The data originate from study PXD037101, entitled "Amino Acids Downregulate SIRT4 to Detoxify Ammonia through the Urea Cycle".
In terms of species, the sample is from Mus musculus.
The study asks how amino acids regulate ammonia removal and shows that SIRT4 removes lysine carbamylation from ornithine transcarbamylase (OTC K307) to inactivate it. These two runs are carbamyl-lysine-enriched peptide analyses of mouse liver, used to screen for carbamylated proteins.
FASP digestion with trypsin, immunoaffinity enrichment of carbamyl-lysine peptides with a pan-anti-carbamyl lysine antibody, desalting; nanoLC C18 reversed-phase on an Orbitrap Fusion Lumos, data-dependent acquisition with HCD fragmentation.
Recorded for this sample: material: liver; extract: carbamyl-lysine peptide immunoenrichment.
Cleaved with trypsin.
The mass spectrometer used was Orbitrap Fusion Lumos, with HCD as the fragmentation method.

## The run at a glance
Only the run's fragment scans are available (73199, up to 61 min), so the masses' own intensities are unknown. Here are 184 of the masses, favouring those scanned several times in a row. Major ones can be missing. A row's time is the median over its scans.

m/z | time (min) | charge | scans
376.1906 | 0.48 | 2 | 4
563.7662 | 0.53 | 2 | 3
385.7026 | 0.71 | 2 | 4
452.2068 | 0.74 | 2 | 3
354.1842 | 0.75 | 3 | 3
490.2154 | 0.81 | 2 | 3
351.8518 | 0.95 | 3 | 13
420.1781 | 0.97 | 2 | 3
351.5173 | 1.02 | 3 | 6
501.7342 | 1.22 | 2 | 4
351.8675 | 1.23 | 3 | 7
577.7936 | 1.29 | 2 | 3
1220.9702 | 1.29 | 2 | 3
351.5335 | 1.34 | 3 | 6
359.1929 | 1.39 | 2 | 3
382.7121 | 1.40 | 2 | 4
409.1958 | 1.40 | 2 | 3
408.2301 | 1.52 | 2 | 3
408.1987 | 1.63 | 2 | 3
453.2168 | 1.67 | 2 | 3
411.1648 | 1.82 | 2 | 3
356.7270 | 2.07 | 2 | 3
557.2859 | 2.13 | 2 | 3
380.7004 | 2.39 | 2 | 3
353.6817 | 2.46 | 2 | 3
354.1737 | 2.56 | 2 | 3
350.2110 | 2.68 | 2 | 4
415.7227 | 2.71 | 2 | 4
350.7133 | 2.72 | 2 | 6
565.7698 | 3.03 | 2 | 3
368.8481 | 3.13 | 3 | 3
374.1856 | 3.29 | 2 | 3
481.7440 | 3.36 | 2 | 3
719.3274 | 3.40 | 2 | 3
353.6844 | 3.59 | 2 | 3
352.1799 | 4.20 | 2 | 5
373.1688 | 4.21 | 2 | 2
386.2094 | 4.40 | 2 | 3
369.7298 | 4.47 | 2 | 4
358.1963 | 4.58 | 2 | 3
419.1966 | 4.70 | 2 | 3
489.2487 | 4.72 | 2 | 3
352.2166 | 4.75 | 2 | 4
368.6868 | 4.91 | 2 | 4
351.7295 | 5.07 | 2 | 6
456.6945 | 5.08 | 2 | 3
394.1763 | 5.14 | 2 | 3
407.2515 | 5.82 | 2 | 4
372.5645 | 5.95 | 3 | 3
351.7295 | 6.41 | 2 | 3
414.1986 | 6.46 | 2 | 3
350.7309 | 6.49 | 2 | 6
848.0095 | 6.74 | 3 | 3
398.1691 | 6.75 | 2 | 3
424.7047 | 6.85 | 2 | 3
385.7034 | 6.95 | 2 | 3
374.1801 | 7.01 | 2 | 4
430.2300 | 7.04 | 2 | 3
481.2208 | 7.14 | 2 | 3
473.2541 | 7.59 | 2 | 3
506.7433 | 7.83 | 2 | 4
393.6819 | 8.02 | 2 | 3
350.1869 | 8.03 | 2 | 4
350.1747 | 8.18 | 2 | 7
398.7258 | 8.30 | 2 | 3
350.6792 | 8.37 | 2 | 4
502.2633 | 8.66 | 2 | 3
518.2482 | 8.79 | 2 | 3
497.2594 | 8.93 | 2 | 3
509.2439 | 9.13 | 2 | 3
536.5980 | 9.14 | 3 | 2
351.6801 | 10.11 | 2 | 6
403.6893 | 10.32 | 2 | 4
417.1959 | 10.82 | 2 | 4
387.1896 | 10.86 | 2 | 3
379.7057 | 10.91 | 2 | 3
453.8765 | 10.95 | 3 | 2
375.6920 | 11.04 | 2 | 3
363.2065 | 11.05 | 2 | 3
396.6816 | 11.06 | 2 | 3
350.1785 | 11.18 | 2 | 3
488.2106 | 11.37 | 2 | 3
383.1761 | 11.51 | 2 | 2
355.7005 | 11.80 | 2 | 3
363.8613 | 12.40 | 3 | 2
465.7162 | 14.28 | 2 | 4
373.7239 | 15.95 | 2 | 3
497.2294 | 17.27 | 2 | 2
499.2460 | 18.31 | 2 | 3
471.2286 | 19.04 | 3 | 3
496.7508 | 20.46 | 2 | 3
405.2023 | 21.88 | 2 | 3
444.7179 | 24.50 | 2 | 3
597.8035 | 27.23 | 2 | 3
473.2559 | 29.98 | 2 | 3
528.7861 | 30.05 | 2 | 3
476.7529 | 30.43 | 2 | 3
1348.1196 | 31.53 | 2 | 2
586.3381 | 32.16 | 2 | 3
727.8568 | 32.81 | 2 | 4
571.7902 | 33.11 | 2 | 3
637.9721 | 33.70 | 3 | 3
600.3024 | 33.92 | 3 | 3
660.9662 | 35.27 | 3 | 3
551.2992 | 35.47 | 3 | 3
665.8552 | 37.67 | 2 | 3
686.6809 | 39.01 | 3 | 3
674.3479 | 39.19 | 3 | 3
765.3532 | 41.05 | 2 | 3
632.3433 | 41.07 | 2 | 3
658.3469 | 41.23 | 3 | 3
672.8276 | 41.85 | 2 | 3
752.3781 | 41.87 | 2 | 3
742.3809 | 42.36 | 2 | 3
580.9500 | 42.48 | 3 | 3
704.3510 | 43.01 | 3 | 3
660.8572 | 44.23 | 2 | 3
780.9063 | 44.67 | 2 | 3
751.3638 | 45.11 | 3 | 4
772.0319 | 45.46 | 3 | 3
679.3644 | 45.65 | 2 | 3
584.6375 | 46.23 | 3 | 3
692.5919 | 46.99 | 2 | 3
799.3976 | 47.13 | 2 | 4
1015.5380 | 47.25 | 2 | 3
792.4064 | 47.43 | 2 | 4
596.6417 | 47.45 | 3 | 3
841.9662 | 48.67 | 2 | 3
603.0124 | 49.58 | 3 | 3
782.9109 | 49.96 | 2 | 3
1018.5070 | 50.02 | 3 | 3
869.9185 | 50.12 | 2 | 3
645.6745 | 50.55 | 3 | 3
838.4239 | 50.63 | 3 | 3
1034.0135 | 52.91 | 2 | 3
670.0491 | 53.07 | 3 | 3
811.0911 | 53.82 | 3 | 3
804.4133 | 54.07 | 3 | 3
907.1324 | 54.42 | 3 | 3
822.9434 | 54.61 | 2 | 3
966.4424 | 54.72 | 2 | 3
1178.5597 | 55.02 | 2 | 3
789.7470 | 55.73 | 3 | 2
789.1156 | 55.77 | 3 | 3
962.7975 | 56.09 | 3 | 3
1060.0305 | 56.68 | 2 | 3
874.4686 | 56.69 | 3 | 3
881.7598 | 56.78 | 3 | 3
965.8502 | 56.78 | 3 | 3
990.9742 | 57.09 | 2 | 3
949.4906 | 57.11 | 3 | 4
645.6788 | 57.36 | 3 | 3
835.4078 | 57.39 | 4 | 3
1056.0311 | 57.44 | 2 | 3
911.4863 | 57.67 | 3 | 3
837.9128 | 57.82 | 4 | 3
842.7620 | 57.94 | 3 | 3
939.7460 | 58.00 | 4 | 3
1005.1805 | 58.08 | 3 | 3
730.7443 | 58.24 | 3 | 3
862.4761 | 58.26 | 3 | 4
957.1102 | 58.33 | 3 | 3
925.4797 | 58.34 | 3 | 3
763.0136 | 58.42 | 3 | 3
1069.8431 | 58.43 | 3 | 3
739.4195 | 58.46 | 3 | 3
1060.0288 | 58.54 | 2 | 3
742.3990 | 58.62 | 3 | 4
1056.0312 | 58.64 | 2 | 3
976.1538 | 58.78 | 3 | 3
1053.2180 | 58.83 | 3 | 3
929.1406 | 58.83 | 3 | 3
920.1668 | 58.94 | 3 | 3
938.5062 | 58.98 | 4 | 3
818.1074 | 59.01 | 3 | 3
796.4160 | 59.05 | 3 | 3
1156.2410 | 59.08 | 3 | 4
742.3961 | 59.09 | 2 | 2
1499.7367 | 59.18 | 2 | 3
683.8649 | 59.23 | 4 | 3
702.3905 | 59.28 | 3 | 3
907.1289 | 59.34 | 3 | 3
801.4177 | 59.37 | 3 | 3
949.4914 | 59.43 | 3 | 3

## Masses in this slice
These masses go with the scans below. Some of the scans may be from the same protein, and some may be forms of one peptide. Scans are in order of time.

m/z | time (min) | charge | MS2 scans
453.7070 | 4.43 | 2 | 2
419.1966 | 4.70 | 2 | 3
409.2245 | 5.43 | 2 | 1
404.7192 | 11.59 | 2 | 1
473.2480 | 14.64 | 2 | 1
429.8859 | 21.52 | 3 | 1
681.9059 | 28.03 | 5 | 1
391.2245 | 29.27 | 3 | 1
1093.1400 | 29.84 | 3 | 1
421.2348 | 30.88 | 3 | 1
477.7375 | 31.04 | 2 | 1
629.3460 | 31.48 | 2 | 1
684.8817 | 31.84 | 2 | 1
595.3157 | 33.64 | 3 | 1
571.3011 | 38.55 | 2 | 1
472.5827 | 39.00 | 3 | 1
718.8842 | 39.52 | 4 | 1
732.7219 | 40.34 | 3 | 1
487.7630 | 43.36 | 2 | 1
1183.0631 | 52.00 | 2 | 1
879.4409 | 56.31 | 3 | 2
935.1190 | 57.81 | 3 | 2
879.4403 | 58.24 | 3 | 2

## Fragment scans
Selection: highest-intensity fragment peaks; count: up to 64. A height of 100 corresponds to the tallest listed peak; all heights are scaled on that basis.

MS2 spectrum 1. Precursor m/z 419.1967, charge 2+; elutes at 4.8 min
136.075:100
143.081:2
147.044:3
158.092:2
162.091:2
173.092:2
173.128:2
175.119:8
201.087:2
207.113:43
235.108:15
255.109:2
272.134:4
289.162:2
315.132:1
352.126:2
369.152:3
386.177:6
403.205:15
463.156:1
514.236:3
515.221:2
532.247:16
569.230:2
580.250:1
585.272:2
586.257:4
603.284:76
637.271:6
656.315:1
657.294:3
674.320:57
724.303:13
Sequences that fit:
1) YAAENNR, probability 0.99
Source protein: Adenosine kinase (Adk, P55264)
Peak identities:
mz,ion
136.075,imm Y
143.081,internal AA
158.092,y1-NH3+
173.092,internal AE-CO
175.119,y1+
201.087,internal AE
207.113,a2+
235.108,b2+
272.134,y2-NH3+
289.162,y2+
315.132,internal AEN
386.177,y3-NH3+
403.205,y3+
514.236,y4-H2O+
515.221,y4-NH3+
532.247,y4+
585.272,y5-H2O+
586.257,y5-NH3+
603.284,y5+
656.315,y6-H2O+
657.294,y6-NH3+
674.320,y6+

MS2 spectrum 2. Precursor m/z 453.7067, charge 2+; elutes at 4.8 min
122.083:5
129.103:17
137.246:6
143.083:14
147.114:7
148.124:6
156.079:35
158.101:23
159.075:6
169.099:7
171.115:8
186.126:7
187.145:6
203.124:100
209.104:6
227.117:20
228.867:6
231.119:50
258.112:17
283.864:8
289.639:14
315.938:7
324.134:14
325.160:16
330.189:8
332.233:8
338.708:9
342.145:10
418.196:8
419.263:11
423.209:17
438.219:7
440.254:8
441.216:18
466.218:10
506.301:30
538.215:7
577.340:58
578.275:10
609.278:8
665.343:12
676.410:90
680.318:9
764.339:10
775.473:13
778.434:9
Sequences that fit:
1) AADAHVDAH, probability 0.99
Source protein: Adenosine kinase (Adk, P55264)
Peak identities:
mz,ion
143.083,b2+
156.079,y1+
209.104,y2-H2O+
227.117,y2+
258.112,b3+
289.639,y5++
324.134,y3-H2O+
325.160,y6++
342.145,y3+
418.196,y8++
423.209,y4-H2O+
438.219,a5+
441.216,y4+
466.218,b5+
578.275,y5+
680.318,b7+
764.339,y7+

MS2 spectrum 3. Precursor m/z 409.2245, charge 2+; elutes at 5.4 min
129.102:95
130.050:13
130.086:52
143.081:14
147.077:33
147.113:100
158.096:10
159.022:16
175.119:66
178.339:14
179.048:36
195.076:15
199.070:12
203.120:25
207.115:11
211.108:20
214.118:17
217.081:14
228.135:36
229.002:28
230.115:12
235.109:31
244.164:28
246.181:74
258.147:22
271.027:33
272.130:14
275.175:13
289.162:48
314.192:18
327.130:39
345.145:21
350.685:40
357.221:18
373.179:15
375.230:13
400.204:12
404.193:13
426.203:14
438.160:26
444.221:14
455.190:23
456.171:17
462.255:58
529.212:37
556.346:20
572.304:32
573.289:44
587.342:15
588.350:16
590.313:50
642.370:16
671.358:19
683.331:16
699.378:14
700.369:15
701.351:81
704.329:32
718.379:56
Sequences that fit:
1) VQQSEVK, probability 0.99
Source protein: Perilipin-2 (Plin2, P43883)
Peak identities:
mz,ion
129.102,y1-H2O+
130.086,y1-NH3+
147.113,y1+
199.070,internal SE-H2O
211.108,b2-NH3+
217.081,internal SE
228.135,b2+
246.181,y2+
350.685,y6-H2O++
426.203,b4-NH3+
462.255,y4+
572.304,y5-H2O+
573.289,y5-NH3+
590.313,y5+
700.369,y6-H2O+
701.351,y6-NH3+
718.379,y6+

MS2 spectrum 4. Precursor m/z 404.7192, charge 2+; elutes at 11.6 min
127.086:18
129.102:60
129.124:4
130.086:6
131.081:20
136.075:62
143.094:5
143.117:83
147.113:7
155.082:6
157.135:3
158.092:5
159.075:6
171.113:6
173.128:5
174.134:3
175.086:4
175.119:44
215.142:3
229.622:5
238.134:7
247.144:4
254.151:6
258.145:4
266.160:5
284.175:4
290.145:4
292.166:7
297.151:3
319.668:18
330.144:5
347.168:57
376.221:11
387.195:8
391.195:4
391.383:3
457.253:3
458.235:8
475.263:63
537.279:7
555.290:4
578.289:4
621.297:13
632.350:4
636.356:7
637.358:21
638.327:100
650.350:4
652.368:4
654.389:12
Sequences that fit:
1) GIYKGDR, probability 0.95
Source protein: Transmembrane emp24 domain-containing protein 2 (Tmed2, Q9R0Q3)
Peak identities:
mz,ion
136.075,imm Y
143.117,a2+
158.092,y1-NH3+
171.113,b2+
175.119,y1+
229.622,y4-NH3++
238.134,y4++
290.145,y2+
292.166,internal YK
319.668,y5++
330.144,y3-NH3+
347.168,y3+
457.253,y4-H2O+
458.235,y4-NH3+
475.263,y4+
621.297,y5-NH3+
638.327,y5+

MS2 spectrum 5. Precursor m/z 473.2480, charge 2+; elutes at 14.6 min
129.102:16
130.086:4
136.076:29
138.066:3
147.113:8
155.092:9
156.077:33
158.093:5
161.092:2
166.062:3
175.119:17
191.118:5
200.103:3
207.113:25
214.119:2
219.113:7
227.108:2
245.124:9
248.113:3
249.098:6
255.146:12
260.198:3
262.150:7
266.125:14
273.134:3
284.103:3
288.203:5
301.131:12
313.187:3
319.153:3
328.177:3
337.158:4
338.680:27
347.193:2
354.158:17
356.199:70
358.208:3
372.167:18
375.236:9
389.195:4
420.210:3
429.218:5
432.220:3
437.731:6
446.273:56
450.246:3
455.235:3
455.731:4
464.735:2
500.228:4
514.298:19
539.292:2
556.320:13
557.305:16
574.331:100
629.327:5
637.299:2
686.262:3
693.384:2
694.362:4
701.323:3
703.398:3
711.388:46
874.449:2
Sequences that fit:
1) AYHQALSR, probability 0.99
Source protein: Perilipin-2 (Plin2, P43883)
Peak identities:
mz,ion
136.076,imm Y
158.093,y1-NH3+
175.119,y1+
200.103,internal QA
207.113,a2+
245.124,y2-NH3+
262.150,y2+
266.125,internal HQ
273.134,internal YH-CO
301.131,internal YH
313.187,internal QAL
347.193,y6-H2O++
354.158,b3-H2O+
356.199,y6++
358.208,y3-NH3+
372.167,b3+
375.236,y3+
429.218,y7-NH3++
437.731,y7++
446.273,y4+
450.246,internal HQAL
464.735,precursor-NH3++
500.228,b4+
556.320,y5-H2O+
557.305,y5-NH3+
574.331,y5+
693.384,y6-H2O+
694.362,y6-NH3+
711.388,y6+
874.449,y7+

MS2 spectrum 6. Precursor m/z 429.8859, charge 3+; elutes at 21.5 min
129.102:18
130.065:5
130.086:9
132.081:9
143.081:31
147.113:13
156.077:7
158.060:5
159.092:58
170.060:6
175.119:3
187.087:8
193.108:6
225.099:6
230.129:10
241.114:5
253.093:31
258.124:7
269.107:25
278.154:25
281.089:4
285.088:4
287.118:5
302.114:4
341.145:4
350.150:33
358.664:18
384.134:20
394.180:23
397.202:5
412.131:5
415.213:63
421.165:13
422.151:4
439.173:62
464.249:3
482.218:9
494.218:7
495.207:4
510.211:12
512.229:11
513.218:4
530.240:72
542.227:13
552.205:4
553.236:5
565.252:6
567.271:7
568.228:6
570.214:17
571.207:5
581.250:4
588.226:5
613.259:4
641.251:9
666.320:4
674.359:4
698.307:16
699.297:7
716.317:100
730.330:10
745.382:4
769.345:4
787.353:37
Sequences that fit: unassigned

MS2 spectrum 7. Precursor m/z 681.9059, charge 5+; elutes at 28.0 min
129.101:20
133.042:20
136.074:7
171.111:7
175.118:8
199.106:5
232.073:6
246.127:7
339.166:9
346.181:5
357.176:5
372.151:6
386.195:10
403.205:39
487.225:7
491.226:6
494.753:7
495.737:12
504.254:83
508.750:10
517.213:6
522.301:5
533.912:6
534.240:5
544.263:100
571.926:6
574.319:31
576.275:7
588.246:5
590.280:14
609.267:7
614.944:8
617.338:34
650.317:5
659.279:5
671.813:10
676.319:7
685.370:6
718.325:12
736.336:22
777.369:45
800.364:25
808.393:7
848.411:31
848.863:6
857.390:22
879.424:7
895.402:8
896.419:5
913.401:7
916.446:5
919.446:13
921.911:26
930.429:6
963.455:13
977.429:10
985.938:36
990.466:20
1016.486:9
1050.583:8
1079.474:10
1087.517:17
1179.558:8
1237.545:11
Sequences that fit:
1) KAADAHVDAHYYEQNEQPTGTC(+57.02)AAC(+57.02)ITGGNR, probability 0.99
Source protein: Adenosine kinase (Adk, P55264)
Peak identities:
mz,ion
133.042,imm C(cam)
136.074,imm Y
171.111,internal PT-CO
175.118,y1+
199.106,internal PT
232.073,internal C(+57.02)A
346.181,y3+
357.176,internal PTGT
372.151,internal EQN
403.205,y4+
487.225,y5-NH3+
491.226,b13+++
504.254,y5+
508.750,b10++
533.912,b14+++
571.926,b15+++
588.246,internal PTGTC(+57.02)A
590.280,b11++
614.944,b16+++
617.338,y6+
671.813,b12++
718.325,y14++
736.336,b13++
777.369,y7+
800.364,b14++
808.393,b8+
848.411,y8+
857.390,b15++
913.401,b16-NH3++
919.446,y9+
921.911,b16++
977.429,b17-NH3++
985.938,b17++
1016.486,b10+
1079.474,y10+
1179.558,b11+
1237.545,y12+

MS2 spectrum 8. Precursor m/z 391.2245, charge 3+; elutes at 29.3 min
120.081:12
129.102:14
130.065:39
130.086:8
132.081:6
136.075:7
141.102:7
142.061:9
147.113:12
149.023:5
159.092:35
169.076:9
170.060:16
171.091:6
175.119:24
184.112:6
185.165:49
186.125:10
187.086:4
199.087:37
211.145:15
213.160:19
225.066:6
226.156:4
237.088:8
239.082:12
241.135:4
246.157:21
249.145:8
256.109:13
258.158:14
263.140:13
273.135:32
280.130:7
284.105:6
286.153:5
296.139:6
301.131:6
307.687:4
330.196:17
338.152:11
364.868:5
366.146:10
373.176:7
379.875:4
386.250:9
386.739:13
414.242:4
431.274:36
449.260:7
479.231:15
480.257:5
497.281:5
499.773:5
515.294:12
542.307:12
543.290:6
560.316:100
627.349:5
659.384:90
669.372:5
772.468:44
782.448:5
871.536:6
Sequences that fit:
1) NWVLVEK(+57.02)AR, probability 0.90
Source protein: Adenosine kinase (Adk, P55264)
Peak identities:
mz,ion
159.092,imm W
175.119,y1+
185.165,internal VL-CO
213.160,internal VL
246.157,y2+
273.135,a2+
284.105,b2-NH3+
286.153,internal WV
301.131,b2+
330.196,y5++
386.739,y6++
414.242,y3-NH3+
431.274,y3+
542.307,y4-H2O+
543.290,y4-NH3+
560.316,y4+
659.384,y5+
772.468,y6+
871.536,y7+

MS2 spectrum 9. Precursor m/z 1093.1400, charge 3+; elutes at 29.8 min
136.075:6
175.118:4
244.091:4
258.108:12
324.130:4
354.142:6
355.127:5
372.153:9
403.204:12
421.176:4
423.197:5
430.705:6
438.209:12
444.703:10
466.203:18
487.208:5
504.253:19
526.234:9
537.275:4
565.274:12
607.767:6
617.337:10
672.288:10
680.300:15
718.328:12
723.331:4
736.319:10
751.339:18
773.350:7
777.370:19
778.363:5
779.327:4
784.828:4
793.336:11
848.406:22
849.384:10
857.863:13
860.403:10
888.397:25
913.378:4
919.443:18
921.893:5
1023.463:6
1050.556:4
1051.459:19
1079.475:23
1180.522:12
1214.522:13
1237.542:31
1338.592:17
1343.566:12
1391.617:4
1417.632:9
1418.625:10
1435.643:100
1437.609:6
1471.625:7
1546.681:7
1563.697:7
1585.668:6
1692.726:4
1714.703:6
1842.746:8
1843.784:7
Relative to scan 7, the neutral mass is about 128.09 Da lighter. Shared peaks include scan 7's y5+, y6+, y7+, y8+, y9+, y10+, y12+ and y14++. Shifted by that mass, divided by the ion's charge: scan 7's b8+ to 680.300 (b7+ here), b10+ to 888.397 (b9+ here), b10++ to 444.703 (b9++ here), b11+ to 1051.459 (b10+ here), b11++ to 526.234 (b10++ here).
Sequences that fit:
1) AADAHVDAHYYEQNEQPTGTC(+57.02)AAC(+57.02)ITGGNR, probability 0.99
Source protein: Adenosine kinase (Adk, P55264)
Peak identities:
mz,ion
136.075,imm Y
175.118,y1+
244.091,internal NE
258.108,b3+
324.130,internal DAH
354.142,internal EQN-H2O
372.153,internal EQN
403.204,y4+
421.176,internal YEQ
423.197,internal DAHV
438.209,a5+
444.703,b9++
466.203,b5+
504.253,y5+
526.234,b10++
537.275,a6+
565.274,b6+
607.767,b11++
617.337,y6+
672.288,b12++
680.300,b7+
718.328,y14++
736.319,b13++
751.339,b8+
773.350,y15-H2O++
777.370,y7+
784.828,b14-NH3++
793.336,b14++
848.406,y8+
857.863,b15++
860.403,a9+
888.397,b9+
913.378,b16-NH3++
919.443,y9+
921.893,b16++
1023.463,a10+
1051.459,b10+
1079.475,y10+
1180.522,y11+
1214.522,b11+
1237.542,y12+
1338.592,y13+
1343.566,b12+
1417.632,y14-H2O+
1418.625,y14-NH3+
1435.643,y14+
1471.625,b13+
1546.681,y15-NH3+
1563.697,y15+
1585.668,b14+
1714.703,b15+

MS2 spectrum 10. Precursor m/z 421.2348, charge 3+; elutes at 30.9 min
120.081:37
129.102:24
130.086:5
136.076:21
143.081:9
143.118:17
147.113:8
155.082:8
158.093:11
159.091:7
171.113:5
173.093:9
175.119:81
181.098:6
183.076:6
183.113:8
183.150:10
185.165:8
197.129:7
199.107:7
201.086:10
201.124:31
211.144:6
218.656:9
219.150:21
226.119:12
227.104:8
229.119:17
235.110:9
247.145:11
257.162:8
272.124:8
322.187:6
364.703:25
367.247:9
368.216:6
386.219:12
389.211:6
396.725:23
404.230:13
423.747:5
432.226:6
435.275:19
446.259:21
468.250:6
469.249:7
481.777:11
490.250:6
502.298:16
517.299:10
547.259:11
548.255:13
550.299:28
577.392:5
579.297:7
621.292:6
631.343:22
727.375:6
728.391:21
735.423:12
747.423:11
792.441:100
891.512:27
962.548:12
Sequences that fit:
1) VEAAVGK(+57.02)DLFR, probability 0.75
Source protein: Glutathione S-transferase theta-1 (Gstt1, Q64471), if the peptide is right
Peak identities:
mz,ion
120.081,imm F
143.081,internal AA
143.118,internal AV-CO
158.093,y1-NH3+
171.113,internal AV
173.093,internal EA-CO
175.119,y1+
183.076,internal EA-H2O
201.086,internal EA
201.124,a2+
229.119,b2+
272.124,internal EAA
322.187,y2+
368.216,y5++
396.725,y6++
435.275,y3+
446.259,y7++
481.777,y8++
517.299,y9++
550.299,y4+
735.423,y5+
792.441,y6+
891.512,y7+
962.548,y8+

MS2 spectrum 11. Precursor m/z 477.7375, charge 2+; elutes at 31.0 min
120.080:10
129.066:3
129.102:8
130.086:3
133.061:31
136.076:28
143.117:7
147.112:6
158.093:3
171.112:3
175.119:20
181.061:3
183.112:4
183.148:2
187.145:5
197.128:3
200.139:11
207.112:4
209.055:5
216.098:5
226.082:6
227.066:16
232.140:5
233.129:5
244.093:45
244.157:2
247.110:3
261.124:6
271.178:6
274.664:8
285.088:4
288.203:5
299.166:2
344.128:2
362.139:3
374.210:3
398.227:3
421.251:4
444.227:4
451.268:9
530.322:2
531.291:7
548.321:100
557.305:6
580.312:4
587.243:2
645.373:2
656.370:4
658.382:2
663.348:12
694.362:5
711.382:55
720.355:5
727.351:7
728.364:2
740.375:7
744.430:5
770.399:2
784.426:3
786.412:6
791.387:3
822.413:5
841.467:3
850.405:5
Sequences that fit:
1) DQYPYLR, probability 0.98
Source protein: Perilipin-2 (Plin2, P43883)
Peak identities:
mz,ion
136.076,imm Y
158.093,y1-NH3+
175.119,y1+
216.098,a2+
226.082,b2-H2O+
227.066,b2-NH3+
233.129,internal YP-CO
244.093,b2+
261.124,internal YP
271.178,y2-NH3+
274.664,y4++
288.203,y2+
374.210,internal PYL
451.268,y3+
531.291,y4-NH3+
548.321,y4+
694.362,y5-NH3+
711.382,y5+
822.413,y6-NH3+

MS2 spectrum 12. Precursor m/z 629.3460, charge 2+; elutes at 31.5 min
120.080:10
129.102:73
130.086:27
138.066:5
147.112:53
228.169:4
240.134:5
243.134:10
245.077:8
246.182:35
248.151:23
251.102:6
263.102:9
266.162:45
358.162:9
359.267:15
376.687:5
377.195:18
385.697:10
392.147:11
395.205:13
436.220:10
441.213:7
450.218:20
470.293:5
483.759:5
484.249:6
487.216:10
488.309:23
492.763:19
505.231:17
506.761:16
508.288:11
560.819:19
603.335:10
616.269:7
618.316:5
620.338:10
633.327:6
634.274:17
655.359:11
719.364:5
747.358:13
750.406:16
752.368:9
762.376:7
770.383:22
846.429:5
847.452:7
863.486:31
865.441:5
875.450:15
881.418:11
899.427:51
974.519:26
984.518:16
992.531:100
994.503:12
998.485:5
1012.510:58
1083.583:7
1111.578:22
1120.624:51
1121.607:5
Sequences that fit:
1) HKELFDELVK, probability 0.99
Source protein: Adenosine kinase (Adk, P55264)
Peak identities:
mz,ion
120.080,imm F
129.102,y1-H2O+
130.086,y1-NH3+
147.112,y1+
228.169,y2-H2O+
243.134,internal EL
245.077,internal DE
246.182,y2+
248.151,b2-H2O+
263.102,internal FD
266.162,b2+
358.162,internal DEL
359.267,y3+
376.687,b6-H2O++
377.195,b3-H2O+
385.697,b6++
392.147,internal FDE
395.205,b3+
441.213,b7-H2O++
450.218,b7++
470.293,y4-H2O+
488.309,y4+
505.231,internal ELFD
506.761,b8++
508.288,b4+
560.819,y9++
603.335,y5+
620.338,precursor-H2O++
655.359,b5+
750.406,y6+
752.368,b6-H2O+
770.383,b6+
863.486,y7+
881.418,b7-H2O+
899.427,b7+
974.519,y8-H2O+
984.518,a8+
992.531,y8+
994.503,b8-H2O+
1012.510,b8+
1083.583,a9+
1111.578,b9+
1120.624,y9+

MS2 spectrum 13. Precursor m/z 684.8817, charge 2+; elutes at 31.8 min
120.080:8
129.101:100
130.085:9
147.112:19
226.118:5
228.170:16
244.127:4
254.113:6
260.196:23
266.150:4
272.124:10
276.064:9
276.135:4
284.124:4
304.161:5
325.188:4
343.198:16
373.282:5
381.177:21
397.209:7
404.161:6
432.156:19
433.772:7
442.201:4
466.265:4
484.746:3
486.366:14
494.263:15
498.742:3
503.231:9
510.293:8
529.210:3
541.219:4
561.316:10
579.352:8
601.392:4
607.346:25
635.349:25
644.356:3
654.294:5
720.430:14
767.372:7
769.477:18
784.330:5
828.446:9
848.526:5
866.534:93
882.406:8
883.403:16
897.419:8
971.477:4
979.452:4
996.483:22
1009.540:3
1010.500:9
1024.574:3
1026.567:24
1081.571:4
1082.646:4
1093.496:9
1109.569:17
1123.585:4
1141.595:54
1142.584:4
Sequences that fit:
1) VKDC(+57.02)PPADLIIK, probability 0.99
Source protein: Glutathione S-transferase theta-1 (Gstt1, Q64471)
Peak identities:
mz,ion
129.101,y1-H2O+
130.085,y1-NH3+
147.112,y1+
228.170,b2+
260.196,y2+
266.150,internal PPA
276.064,internal DC(+57.02)
284.124,internal PAD
325.188,b3-H2O+
343.198,b3+
373.282,y3+
381.177,internal PPAD
397.209,internal PADL
404.161,internal KDC(+57.02)
433.772,y8++
442.201,b8++
486.366,y4+
494.263,internal PPADL
498.742,b9++
503.231,b4+
510.293,internal PADLI
601.392,y5+
607.346,internal PPADLI
635.349,y11++
769.477,y7+
848.526,y8-H2O+
866.534,y8+
883.403,b8+
979.452,b9-NH3+
996.483,b9+
1009.540,y9-NH3+
1026.567,y9+
1081.571,a10+
1109.569,b10+
1123.585,y10-H2O+
1141.595,y10+

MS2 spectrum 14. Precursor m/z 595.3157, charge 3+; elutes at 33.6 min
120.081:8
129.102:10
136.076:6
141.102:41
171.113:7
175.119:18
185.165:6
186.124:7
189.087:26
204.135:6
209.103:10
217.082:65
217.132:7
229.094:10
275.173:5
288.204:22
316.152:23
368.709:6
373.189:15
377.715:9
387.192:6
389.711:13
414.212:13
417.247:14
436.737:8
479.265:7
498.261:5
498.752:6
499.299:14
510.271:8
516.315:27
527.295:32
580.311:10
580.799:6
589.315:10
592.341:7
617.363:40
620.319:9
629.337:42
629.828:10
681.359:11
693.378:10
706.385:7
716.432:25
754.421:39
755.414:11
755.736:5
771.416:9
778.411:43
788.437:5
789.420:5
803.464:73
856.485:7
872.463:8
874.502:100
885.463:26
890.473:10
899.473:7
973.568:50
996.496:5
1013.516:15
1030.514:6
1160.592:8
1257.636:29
Sequences that fit:
1) K(+57.02)NNIPFQMHTVELR, probability 0.80
2) (+57.02)-KNNIPFQMHTVELR, probability 0.10
The site of the modification is ambiguous.
Source protein: Glutathione S-transferase theta-1 (Gstt1, Q64471)
Peak identities for the leading candidate:
mz,ion
120.081,imm F
175.119,y1+
288.204,y2+
368.709,y6-H2O++
373.189,internal PFQ
377.715,y6++
414.212,b3+
417.247,y3+
498.261,y8-H2O++
498.752,y8-NH3++
499.299,a4+
510.271,b4-NH3+
516.315,y4+
527.295,b4+
580.799,y9++
589.315,precursor-H2O+++
617.363,y5+
620.319,y10-H2O++
754.421,y6+
771.416,b6+
885.463,y7+
899.473,b7+
996.496,y8-NH3+
1013.516,y8+
1030.514,b8+
1160.592,y9+
1257.636,y10+

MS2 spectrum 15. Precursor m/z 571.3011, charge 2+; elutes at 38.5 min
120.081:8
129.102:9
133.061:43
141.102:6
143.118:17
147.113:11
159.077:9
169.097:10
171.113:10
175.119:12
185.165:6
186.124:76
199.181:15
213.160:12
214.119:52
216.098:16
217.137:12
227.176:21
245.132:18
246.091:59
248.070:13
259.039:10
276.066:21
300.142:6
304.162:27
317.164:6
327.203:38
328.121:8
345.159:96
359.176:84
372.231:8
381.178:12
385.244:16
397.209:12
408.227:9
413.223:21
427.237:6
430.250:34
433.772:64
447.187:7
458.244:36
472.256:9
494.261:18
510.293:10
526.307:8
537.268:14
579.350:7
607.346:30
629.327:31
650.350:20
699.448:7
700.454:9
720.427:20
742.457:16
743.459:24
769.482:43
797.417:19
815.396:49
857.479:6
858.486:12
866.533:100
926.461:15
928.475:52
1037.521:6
Relative to scan 13, the neutral mass is about 227.16 Da lighter. The peaks in common include scan 13's y1+, y7+, y8+ and y8++. Moved by the same mass: that scan's b4+ to 276.066 (b2+ here).
Sequences that fit:
1) DC(+57.02)PPADLIIK, probability 0.90
Source protein: Glutathione S-transferase theta-1 (Gstt1, Q64471)
Peak identities:
mz,ion
129.102,y1-H2O+
147.113,y1+
248.070,a2+
276.066,b2+
385.244,y7++
433.772,y8++
769.482,y7+
866.533,y8+
Further peaks fit a co-eluting peptide: TNEFLENFK/2 at m/z 571.28, with b2+ 216.098, y3+ 408.227, y4+ 537.268, y5+ 650.350, y6+ 797.417, y7+ 926.461

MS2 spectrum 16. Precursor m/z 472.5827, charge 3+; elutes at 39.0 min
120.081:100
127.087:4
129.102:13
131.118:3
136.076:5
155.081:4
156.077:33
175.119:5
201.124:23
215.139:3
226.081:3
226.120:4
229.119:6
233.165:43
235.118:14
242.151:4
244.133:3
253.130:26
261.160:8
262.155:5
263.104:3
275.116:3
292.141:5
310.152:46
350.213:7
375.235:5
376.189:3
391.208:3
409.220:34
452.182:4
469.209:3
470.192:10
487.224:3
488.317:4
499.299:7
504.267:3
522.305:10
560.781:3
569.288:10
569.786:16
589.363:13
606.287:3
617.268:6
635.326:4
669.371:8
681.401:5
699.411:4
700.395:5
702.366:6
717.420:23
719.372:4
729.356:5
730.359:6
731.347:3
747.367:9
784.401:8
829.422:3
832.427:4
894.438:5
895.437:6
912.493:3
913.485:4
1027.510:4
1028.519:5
Sequences that fit:
1) FLQDKDFLVGPH, probability 0.99
Source protein: Glutathione S-transferase theta-1 (Gstt1, Q64471)
Peak identities:
mz,ion
120.081,imm F
127.087,internal GP-CO
155.081,internal GP
156.077,y1+
233.165,a2+
235.118,y2-H2O+
242.151,internal LQ
253.130,y2+
261.160,b2+
263.104,internal DF
292.141,y3-H2O+
310.152,y3+
376.189,internal DFL
391.208,y4-H2O+
409.220,y4+
487.224,b4-NH3+
504.267,b8++
522.305,y5+
569.288,y10-H2O++
569.786,y10-NH3++
669.371,y6+
719.372,a6+
729.356,b6-H2O+
747.367,b6+
784.401,y7+
894.438,b7+
912.493,y8+

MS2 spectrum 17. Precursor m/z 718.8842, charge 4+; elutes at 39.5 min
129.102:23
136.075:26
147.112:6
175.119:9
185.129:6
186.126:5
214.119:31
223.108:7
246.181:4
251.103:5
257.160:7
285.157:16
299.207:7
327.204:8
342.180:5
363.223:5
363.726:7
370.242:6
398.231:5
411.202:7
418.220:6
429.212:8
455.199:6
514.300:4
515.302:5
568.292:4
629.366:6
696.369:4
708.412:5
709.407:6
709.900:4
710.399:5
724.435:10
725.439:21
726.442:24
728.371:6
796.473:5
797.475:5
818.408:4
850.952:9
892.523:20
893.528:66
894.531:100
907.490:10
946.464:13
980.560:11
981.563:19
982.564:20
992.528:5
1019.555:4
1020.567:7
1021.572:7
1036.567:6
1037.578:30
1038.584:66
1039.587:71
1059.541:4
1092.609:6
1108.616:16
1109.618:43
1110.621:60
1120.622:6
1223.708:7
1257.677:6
Compared with scan 12, this peptide measures about 1614.83 Da heavier. Recurring here: scan 12's y1+, y2+, y8+ and y9+.
Sequences that fit:
1) YSLKPNDQILAEDKHKELFDELVK, probability 0.90
Source protein: Adenosine kinase (Adk, P55264)
Peak identities:
mz,ion
129.102,y1-H2O+
136.075,imm Y
147.112,y1+
223.108,a2+
246.181,y2+
251.103,b2+
818.408,b7+
850.952,y14++
907.490,y15++
946.464,b8+
992.528,y8+
1019.555,y17-NH3++
1059.541,b9+
1120.622,y9+
1257.677,y10+
Further peaks fit a co-eluting peptide: GGVIAGSPAPPELIR/2 at m/z 717.41, with y1+ 175.119, b3+ 214.119, b4+ 327.204, y6+ 724.435, y8+ 892.523

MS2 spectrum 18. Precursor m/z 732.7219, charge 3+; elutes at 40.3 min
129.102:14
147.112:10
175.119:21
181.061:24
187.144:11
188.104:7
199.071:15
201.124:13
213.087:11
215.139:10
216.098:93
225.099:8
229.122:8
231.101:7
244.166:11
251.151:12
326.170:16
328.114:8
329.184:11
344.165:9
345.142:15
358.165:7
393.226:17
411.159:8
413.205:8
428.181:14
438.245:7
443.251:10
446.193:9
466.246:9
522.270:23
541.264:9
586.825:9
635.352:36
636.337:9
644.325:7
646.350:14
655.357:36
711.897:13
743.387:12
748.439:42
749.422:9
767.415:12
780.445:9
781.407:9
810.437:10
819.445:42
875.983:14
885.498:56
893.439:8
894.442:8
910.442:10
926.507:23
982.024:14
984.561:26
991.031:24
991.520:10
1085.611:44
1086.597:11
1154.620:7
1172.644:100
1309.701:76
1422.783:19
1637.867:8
Sequences that fit:
1) SQETISQLHSTVHLIEFAR, probability 0.99
Source protein: Perilipin-2 (Plin2, P43883)
Peak identities:
mz,ion
175.119,y1+
187.144,internal TI-CO
188.104,a2+
199.071,b2-NH3+
201.124,internal IS
215.139,internal TI
216.098,b2+
225.099,internal HS
251.151,internal LH
328.114,b3-NH3+
329.184,internal ISQ
345.142,b3+
393.226,y3+
428.181,b4-H2O+
443.251,y7++
446.193,b4+
522.270,y4+
541.264,b5-H2O+
586.825,y10++
635.352,y5+
646.350,y11-H2O++
655.357,y11++
711.897,y12++
748.439,y6+
767.415,y13-NH3++
781.407,b14++
810.437,y14-H2O++
819.445,y14++
875.983,y15++
885.498,y7+
926.507,y16++
982.024,y17-H2O++
984.561,y8+
991.031,y17++
1085.611,y9+
1154.620,y10-H2O+
1172.644,y10+
1309.701,y11+
1422.783,y12+
1637.867,y14+

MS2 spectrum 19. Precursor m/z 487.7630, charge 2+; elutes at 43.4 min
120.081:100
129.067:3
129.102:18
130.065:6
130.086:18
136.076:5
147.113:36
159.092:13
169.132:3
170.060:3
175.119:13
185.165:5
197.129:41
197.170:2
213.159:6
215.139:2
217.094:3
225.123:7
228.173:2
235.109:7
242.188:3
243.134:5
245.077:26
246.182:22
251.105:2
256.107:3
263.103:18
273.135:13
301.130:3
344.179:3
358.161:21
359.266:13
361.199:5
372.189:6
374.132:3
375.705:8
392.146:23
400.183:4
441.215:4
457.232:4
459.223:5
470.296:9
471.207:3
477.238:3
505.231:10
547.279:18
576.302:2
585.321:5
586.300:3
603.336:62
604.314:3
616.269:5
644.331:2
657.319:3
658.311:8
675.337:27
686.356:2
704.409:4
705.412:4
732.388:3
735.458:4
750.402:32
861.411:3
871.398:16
Compared with scan 12, the neutral mass is about 283.17 Da lighter. The peaks in common include scan 12's y1+, y2+, y3+, y5+ and y6+. Shifted by that mass: scan 12's b4+ to 225.123 (b2+ here), b5+ to 372.189 (b3+ here).
Sequences that fit:
1) E(-18.01)LFDELVK, probability 0.85
Source protein: Adenosine kinase (Adk, P55264)
Peak identities:
mz,ion
120.081,imm F
129.102,y1-H2O+
130.086,y1-NH3+
147.113,y1+
185.165,internal LV-CO
197.129,a2+
213.159,internal LV
215.139,internal EL-CO
225.123,b2+
228.173,y2-H2O+
235.109,internal FD-CO
243.134,internal EL
245.077,internal DE
246.182,y2+
263.103,internal FD
358.161,internal DEL
359.266,y3+
372.189,b3+
374.132,internal FDE-H2O
375.705,y6++
392.146,internal FDE
457.232,internal DELV
470.296,y4-H2O+
505.231,internal LFDE
585.321,y5-H2O+
603.336,y5+
732.388,y6-H2O+
750.402,y6+

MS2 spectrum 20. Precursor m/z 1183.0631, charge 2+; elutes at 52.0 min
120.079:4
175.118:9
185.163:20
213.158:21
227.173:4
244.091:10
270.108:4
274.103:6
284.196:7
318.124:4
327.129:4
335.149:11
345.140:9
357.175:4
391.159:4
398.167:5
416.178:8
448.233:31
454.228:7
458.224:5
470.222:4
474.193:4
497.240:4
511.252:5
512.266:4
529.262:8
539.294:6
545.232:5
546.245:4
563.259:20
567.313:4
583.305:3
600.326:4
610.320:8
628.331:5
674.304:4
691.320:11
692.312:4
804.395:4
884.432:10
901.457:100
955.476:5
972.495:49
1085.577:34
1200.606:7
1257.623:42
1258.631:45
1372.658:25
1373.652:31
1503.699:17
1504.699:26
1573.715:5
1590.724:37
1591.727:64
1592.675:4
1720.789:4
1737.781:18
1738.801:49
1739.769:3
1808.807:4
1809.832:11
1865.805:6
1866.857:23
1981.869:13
Sequences that fit:
1) LVATDGAFSMDGDIAPLQDIC(+57.02)R, probability 0.99
Source protein: 2-amino-3-ketobutyrate coenzyme A ligase, mitochondrial (Gcat, O88986)
Peak identities:
mz,ion
120.079,imm F
175.118,y1+
185.163,a2+
213.158,b2+
244.091,internal QD
274.103,internal TDG
284.196,b3+
318.124,y2-NH3+
335.149,y2+
345.140,internal ATDG
357.175,internal LQD
391.159,internal DGAF
448.233,y3+
454.228,internal PLQD
563.259,y4+
567.313,internal PLQDI
610.320,b7-H2O+
628.331,b7+
674.304,y5-NH3+
691.320,y5+
804.395,y6+
884.432,y7-NH3+
901.457,y7+
955.476,y8-NH3+
972.495,y8+
1085.577,y9+
1200.606,y10+
1257.623,y11+
1258.631,y11+ iso1
1372.658,y12+
1373.652,y12+ iso1
1503.699,y13+
1504.699,y13+ iso1
1573.715,y14-NH3+
1590.724,y14+
1591.727,y14+ iso1
1720.789,y15-NH3+
1737.781,y15+
1808.807,y16+

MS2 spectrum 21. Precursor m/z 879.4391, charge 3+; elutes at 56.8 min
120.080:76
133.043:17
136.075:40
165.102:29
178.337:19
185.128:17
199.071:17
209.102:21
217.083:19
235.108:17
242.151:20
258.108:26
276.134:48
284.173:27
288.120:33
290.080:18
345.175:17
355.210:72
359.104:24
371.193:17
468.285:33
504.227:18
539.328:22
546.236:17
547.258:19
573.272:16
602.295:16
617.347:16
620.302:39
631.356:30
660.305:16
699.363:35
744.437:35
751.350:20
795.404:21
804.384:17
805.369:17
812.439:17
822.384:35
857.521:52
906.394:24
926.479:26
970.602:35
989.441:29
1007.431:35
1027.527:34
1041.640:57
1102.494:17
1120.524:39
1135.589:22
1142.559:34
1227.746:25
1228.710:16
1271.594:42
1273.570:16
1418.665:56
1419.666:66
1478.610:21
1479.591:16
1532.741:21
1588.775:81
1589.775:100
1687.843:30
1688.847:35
Sequences that fit:
1) VPAMMDGGFTLC(+57.02)ESVAILLYLAHK, probability 0.90
Source protein: Glutathione S-transferase theta-1 (Gstt1, Q64471)
Peak identities:
mz,ion
120.080,imm F
133.043,imm C(cam)
136.075,imm Y
284.173,y2+
355.210,y3+
468.285,y4+
631.356,y5+
744.437,y6+
857.521,y7+
906.394,b9+
970.602,y8+
989.441,b10-H2O+
1007.431,b10+
1041.640,y9+
1102.494,b11-H2O+
1120.524,b11+
1227.746,y11+
1478.610,b14-H2O+

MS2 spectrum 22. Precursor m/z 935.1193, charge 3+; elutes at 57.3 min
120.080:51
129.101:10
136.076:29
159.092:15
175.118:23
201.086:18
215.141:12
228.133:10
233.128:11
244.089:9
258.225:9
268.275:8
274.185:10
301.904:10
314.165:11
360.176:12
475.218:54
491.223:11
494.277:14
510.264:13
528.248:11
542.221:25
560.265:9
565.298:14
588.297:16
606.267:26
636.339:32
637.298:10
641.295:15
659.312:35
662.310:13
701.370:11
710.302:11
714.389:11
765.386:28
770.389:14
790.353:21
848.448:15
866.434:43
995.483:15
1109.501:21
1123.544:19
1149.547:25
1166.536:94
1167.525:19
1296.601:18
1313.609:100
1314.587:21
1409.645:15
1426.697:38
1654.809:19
Sequences that fit:
1) EALMDVMPYVDILFGNETEAATFAR, probability 0.99
Source protein: Adenosine kinase (Adk, P55264)
Peak identities:
mz,ion
120.080,imm F
136.076,imm Y
175.118,y1+
201.086,b2+
314.165,b3+
475.218,internal PYVD
494.277,y4+
542.221,b5-H2O+
565.298,y5+
588.297,internal PYVDI
636.339,y6+
641.295,b6-H2O+
659.312,b6+
765.386,y7+
770.389,y14++
790.353,b7+
866.434,y8+
995.483,y9+
1109.501,y10+
1149.547,b10+
1166.536,y11+
1296.601,y12-NH3+
1313.609,y12+
1409.645,y13-NH3+
1426.697,y13+
1654.809,y15+

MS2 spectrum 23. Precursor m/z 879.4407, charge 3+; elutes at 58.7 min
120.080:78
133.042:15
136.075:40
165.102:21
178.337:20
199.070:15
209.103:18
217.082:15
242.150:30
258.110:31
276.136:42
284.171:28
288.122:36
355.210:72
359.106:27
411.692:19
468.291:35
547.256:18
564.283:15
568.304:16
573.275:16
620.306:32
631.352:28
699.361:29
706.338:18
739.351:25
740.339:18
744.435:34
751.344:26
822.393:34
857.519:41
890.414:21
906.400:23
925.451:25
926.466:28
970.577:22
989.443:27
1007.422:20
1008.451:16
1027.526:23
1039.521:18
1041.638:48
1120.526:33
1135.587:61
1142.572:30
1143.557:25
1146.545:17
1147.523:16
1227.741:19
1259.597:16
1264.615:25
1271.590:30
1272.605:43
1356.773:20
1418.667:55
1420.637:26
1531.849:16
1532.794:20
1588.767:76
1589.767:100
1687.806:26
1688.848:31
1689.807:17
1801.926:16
Same precursor as scan 21, but 2 min later. Recurring here: that scan's y2+, y3+, y4+, y5+, y6+, y7+, y9+ and y11+.
Sequences that fit:
1) VPAMMDGGFTLC(+57.02)ESVAILLYLAHK, probability 0.90
Source protein: Glutathione S-transferase theta-1 (Gstt1, Q64471)
Peak identities:
mz,ion
120.080,imm F
133.042,imm C(cam)
136.075,imm Y
284.171,y2+
355.210,y3+
468.291,y4+
631.352,y5+
744.435,y6+
857.519,y7+
1007.422,b10+
1041.638,y9+
1227.741,y11+
1356.773,y12+

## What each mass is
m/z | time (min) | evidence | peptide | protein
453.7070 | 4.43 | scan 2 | AADAHVDAH | Adk
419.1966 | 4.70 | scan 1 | YAAENNR | Adk
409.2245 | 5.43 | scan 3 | VQQSEVK | Plin2
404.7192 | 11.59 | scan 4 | GIYKGDR | Tmed2
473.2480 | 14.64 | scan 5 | AYHQALSR | Plin2
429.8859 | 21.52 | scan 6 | unlabelled | -
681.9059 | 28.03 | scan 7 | KAADAHVDAHYYEQNEQPTGTC(+57.02)AAC(+57.02)ITGGNR | Adk
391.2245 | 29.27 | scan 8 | NWVLVEK(+57.02)AR | Adk
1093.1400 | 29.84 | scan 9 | AADAHVDAHYYEQNEQPTGTC(+57.02)AAC(+57.02)ITGGNR | Adk
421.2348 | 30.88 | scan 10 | VEAAVGK(+57.02)DLFR (uncertain) | Gstt1, if the peptide is right
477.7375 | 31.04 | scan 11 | DQYPYLR | Plin2
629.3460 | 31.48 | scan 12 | HKELFDELVK | Adk
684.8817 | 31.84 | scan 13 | VKDC(+57.02)PPADLIIK | Gstt1
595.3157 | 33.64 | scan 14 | K(+57.02)NNIPFQMHTVELR (site uncertain) | Gstt1
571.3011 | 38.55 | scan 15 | DC(+57.02)PPADLIIK | Gstt1
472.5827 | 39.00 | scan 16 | FLQDKDFLVGPH | Gstt1
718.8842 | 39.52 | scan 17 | YSLKPNDQILAEDKHKELFDELVK | Adk
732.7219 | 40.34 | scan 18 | SQETISQLHSTVHLIEFAR | Plin2
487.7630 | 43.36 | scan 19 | E(-18.01)LFDELVK | Adk
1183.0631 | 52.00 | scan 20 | LVATDGAFSMDGDIAPLQDIC(+57.02)R | Gcat
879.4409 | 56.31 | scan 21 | VPAMMDGGFTLC(+57.02)ESVAILLYLAHK | Gstt1
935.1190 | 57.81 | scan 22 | EALMDVMPYVDILFGNETEAATFAR | Adk
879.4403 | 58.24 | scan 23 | VPAMMDGGFTLC(+57.02)ESVAILLYLAHK | Gstt1

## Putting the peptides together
- Scans 1, 2, 7, 8, 9, 12, 17, 19 and 22: 9 peptides of Adenosine kinase (Adk, P55264). These scans cover residues 47-70, 118-148, 171-179, 201-207 and 224-248 of its 361 residues.
- Scans 3, 5, 11 and 18: 4 peptides of Perilipin-2 (Plin2, P43883). These scans cover residues 38-44, 229-236, 244-262 and 417-423 of its 425 residues.
- Scans 13, 14, 15, 16, 21 and 23: 5 peptides of Glutathione S-transferase theta-1 (Gstt1, Q64471). These scans cover residues 23-36, 54-77, 151-162 and 217-228 of its 240 residues. Scan 10 may belong here too.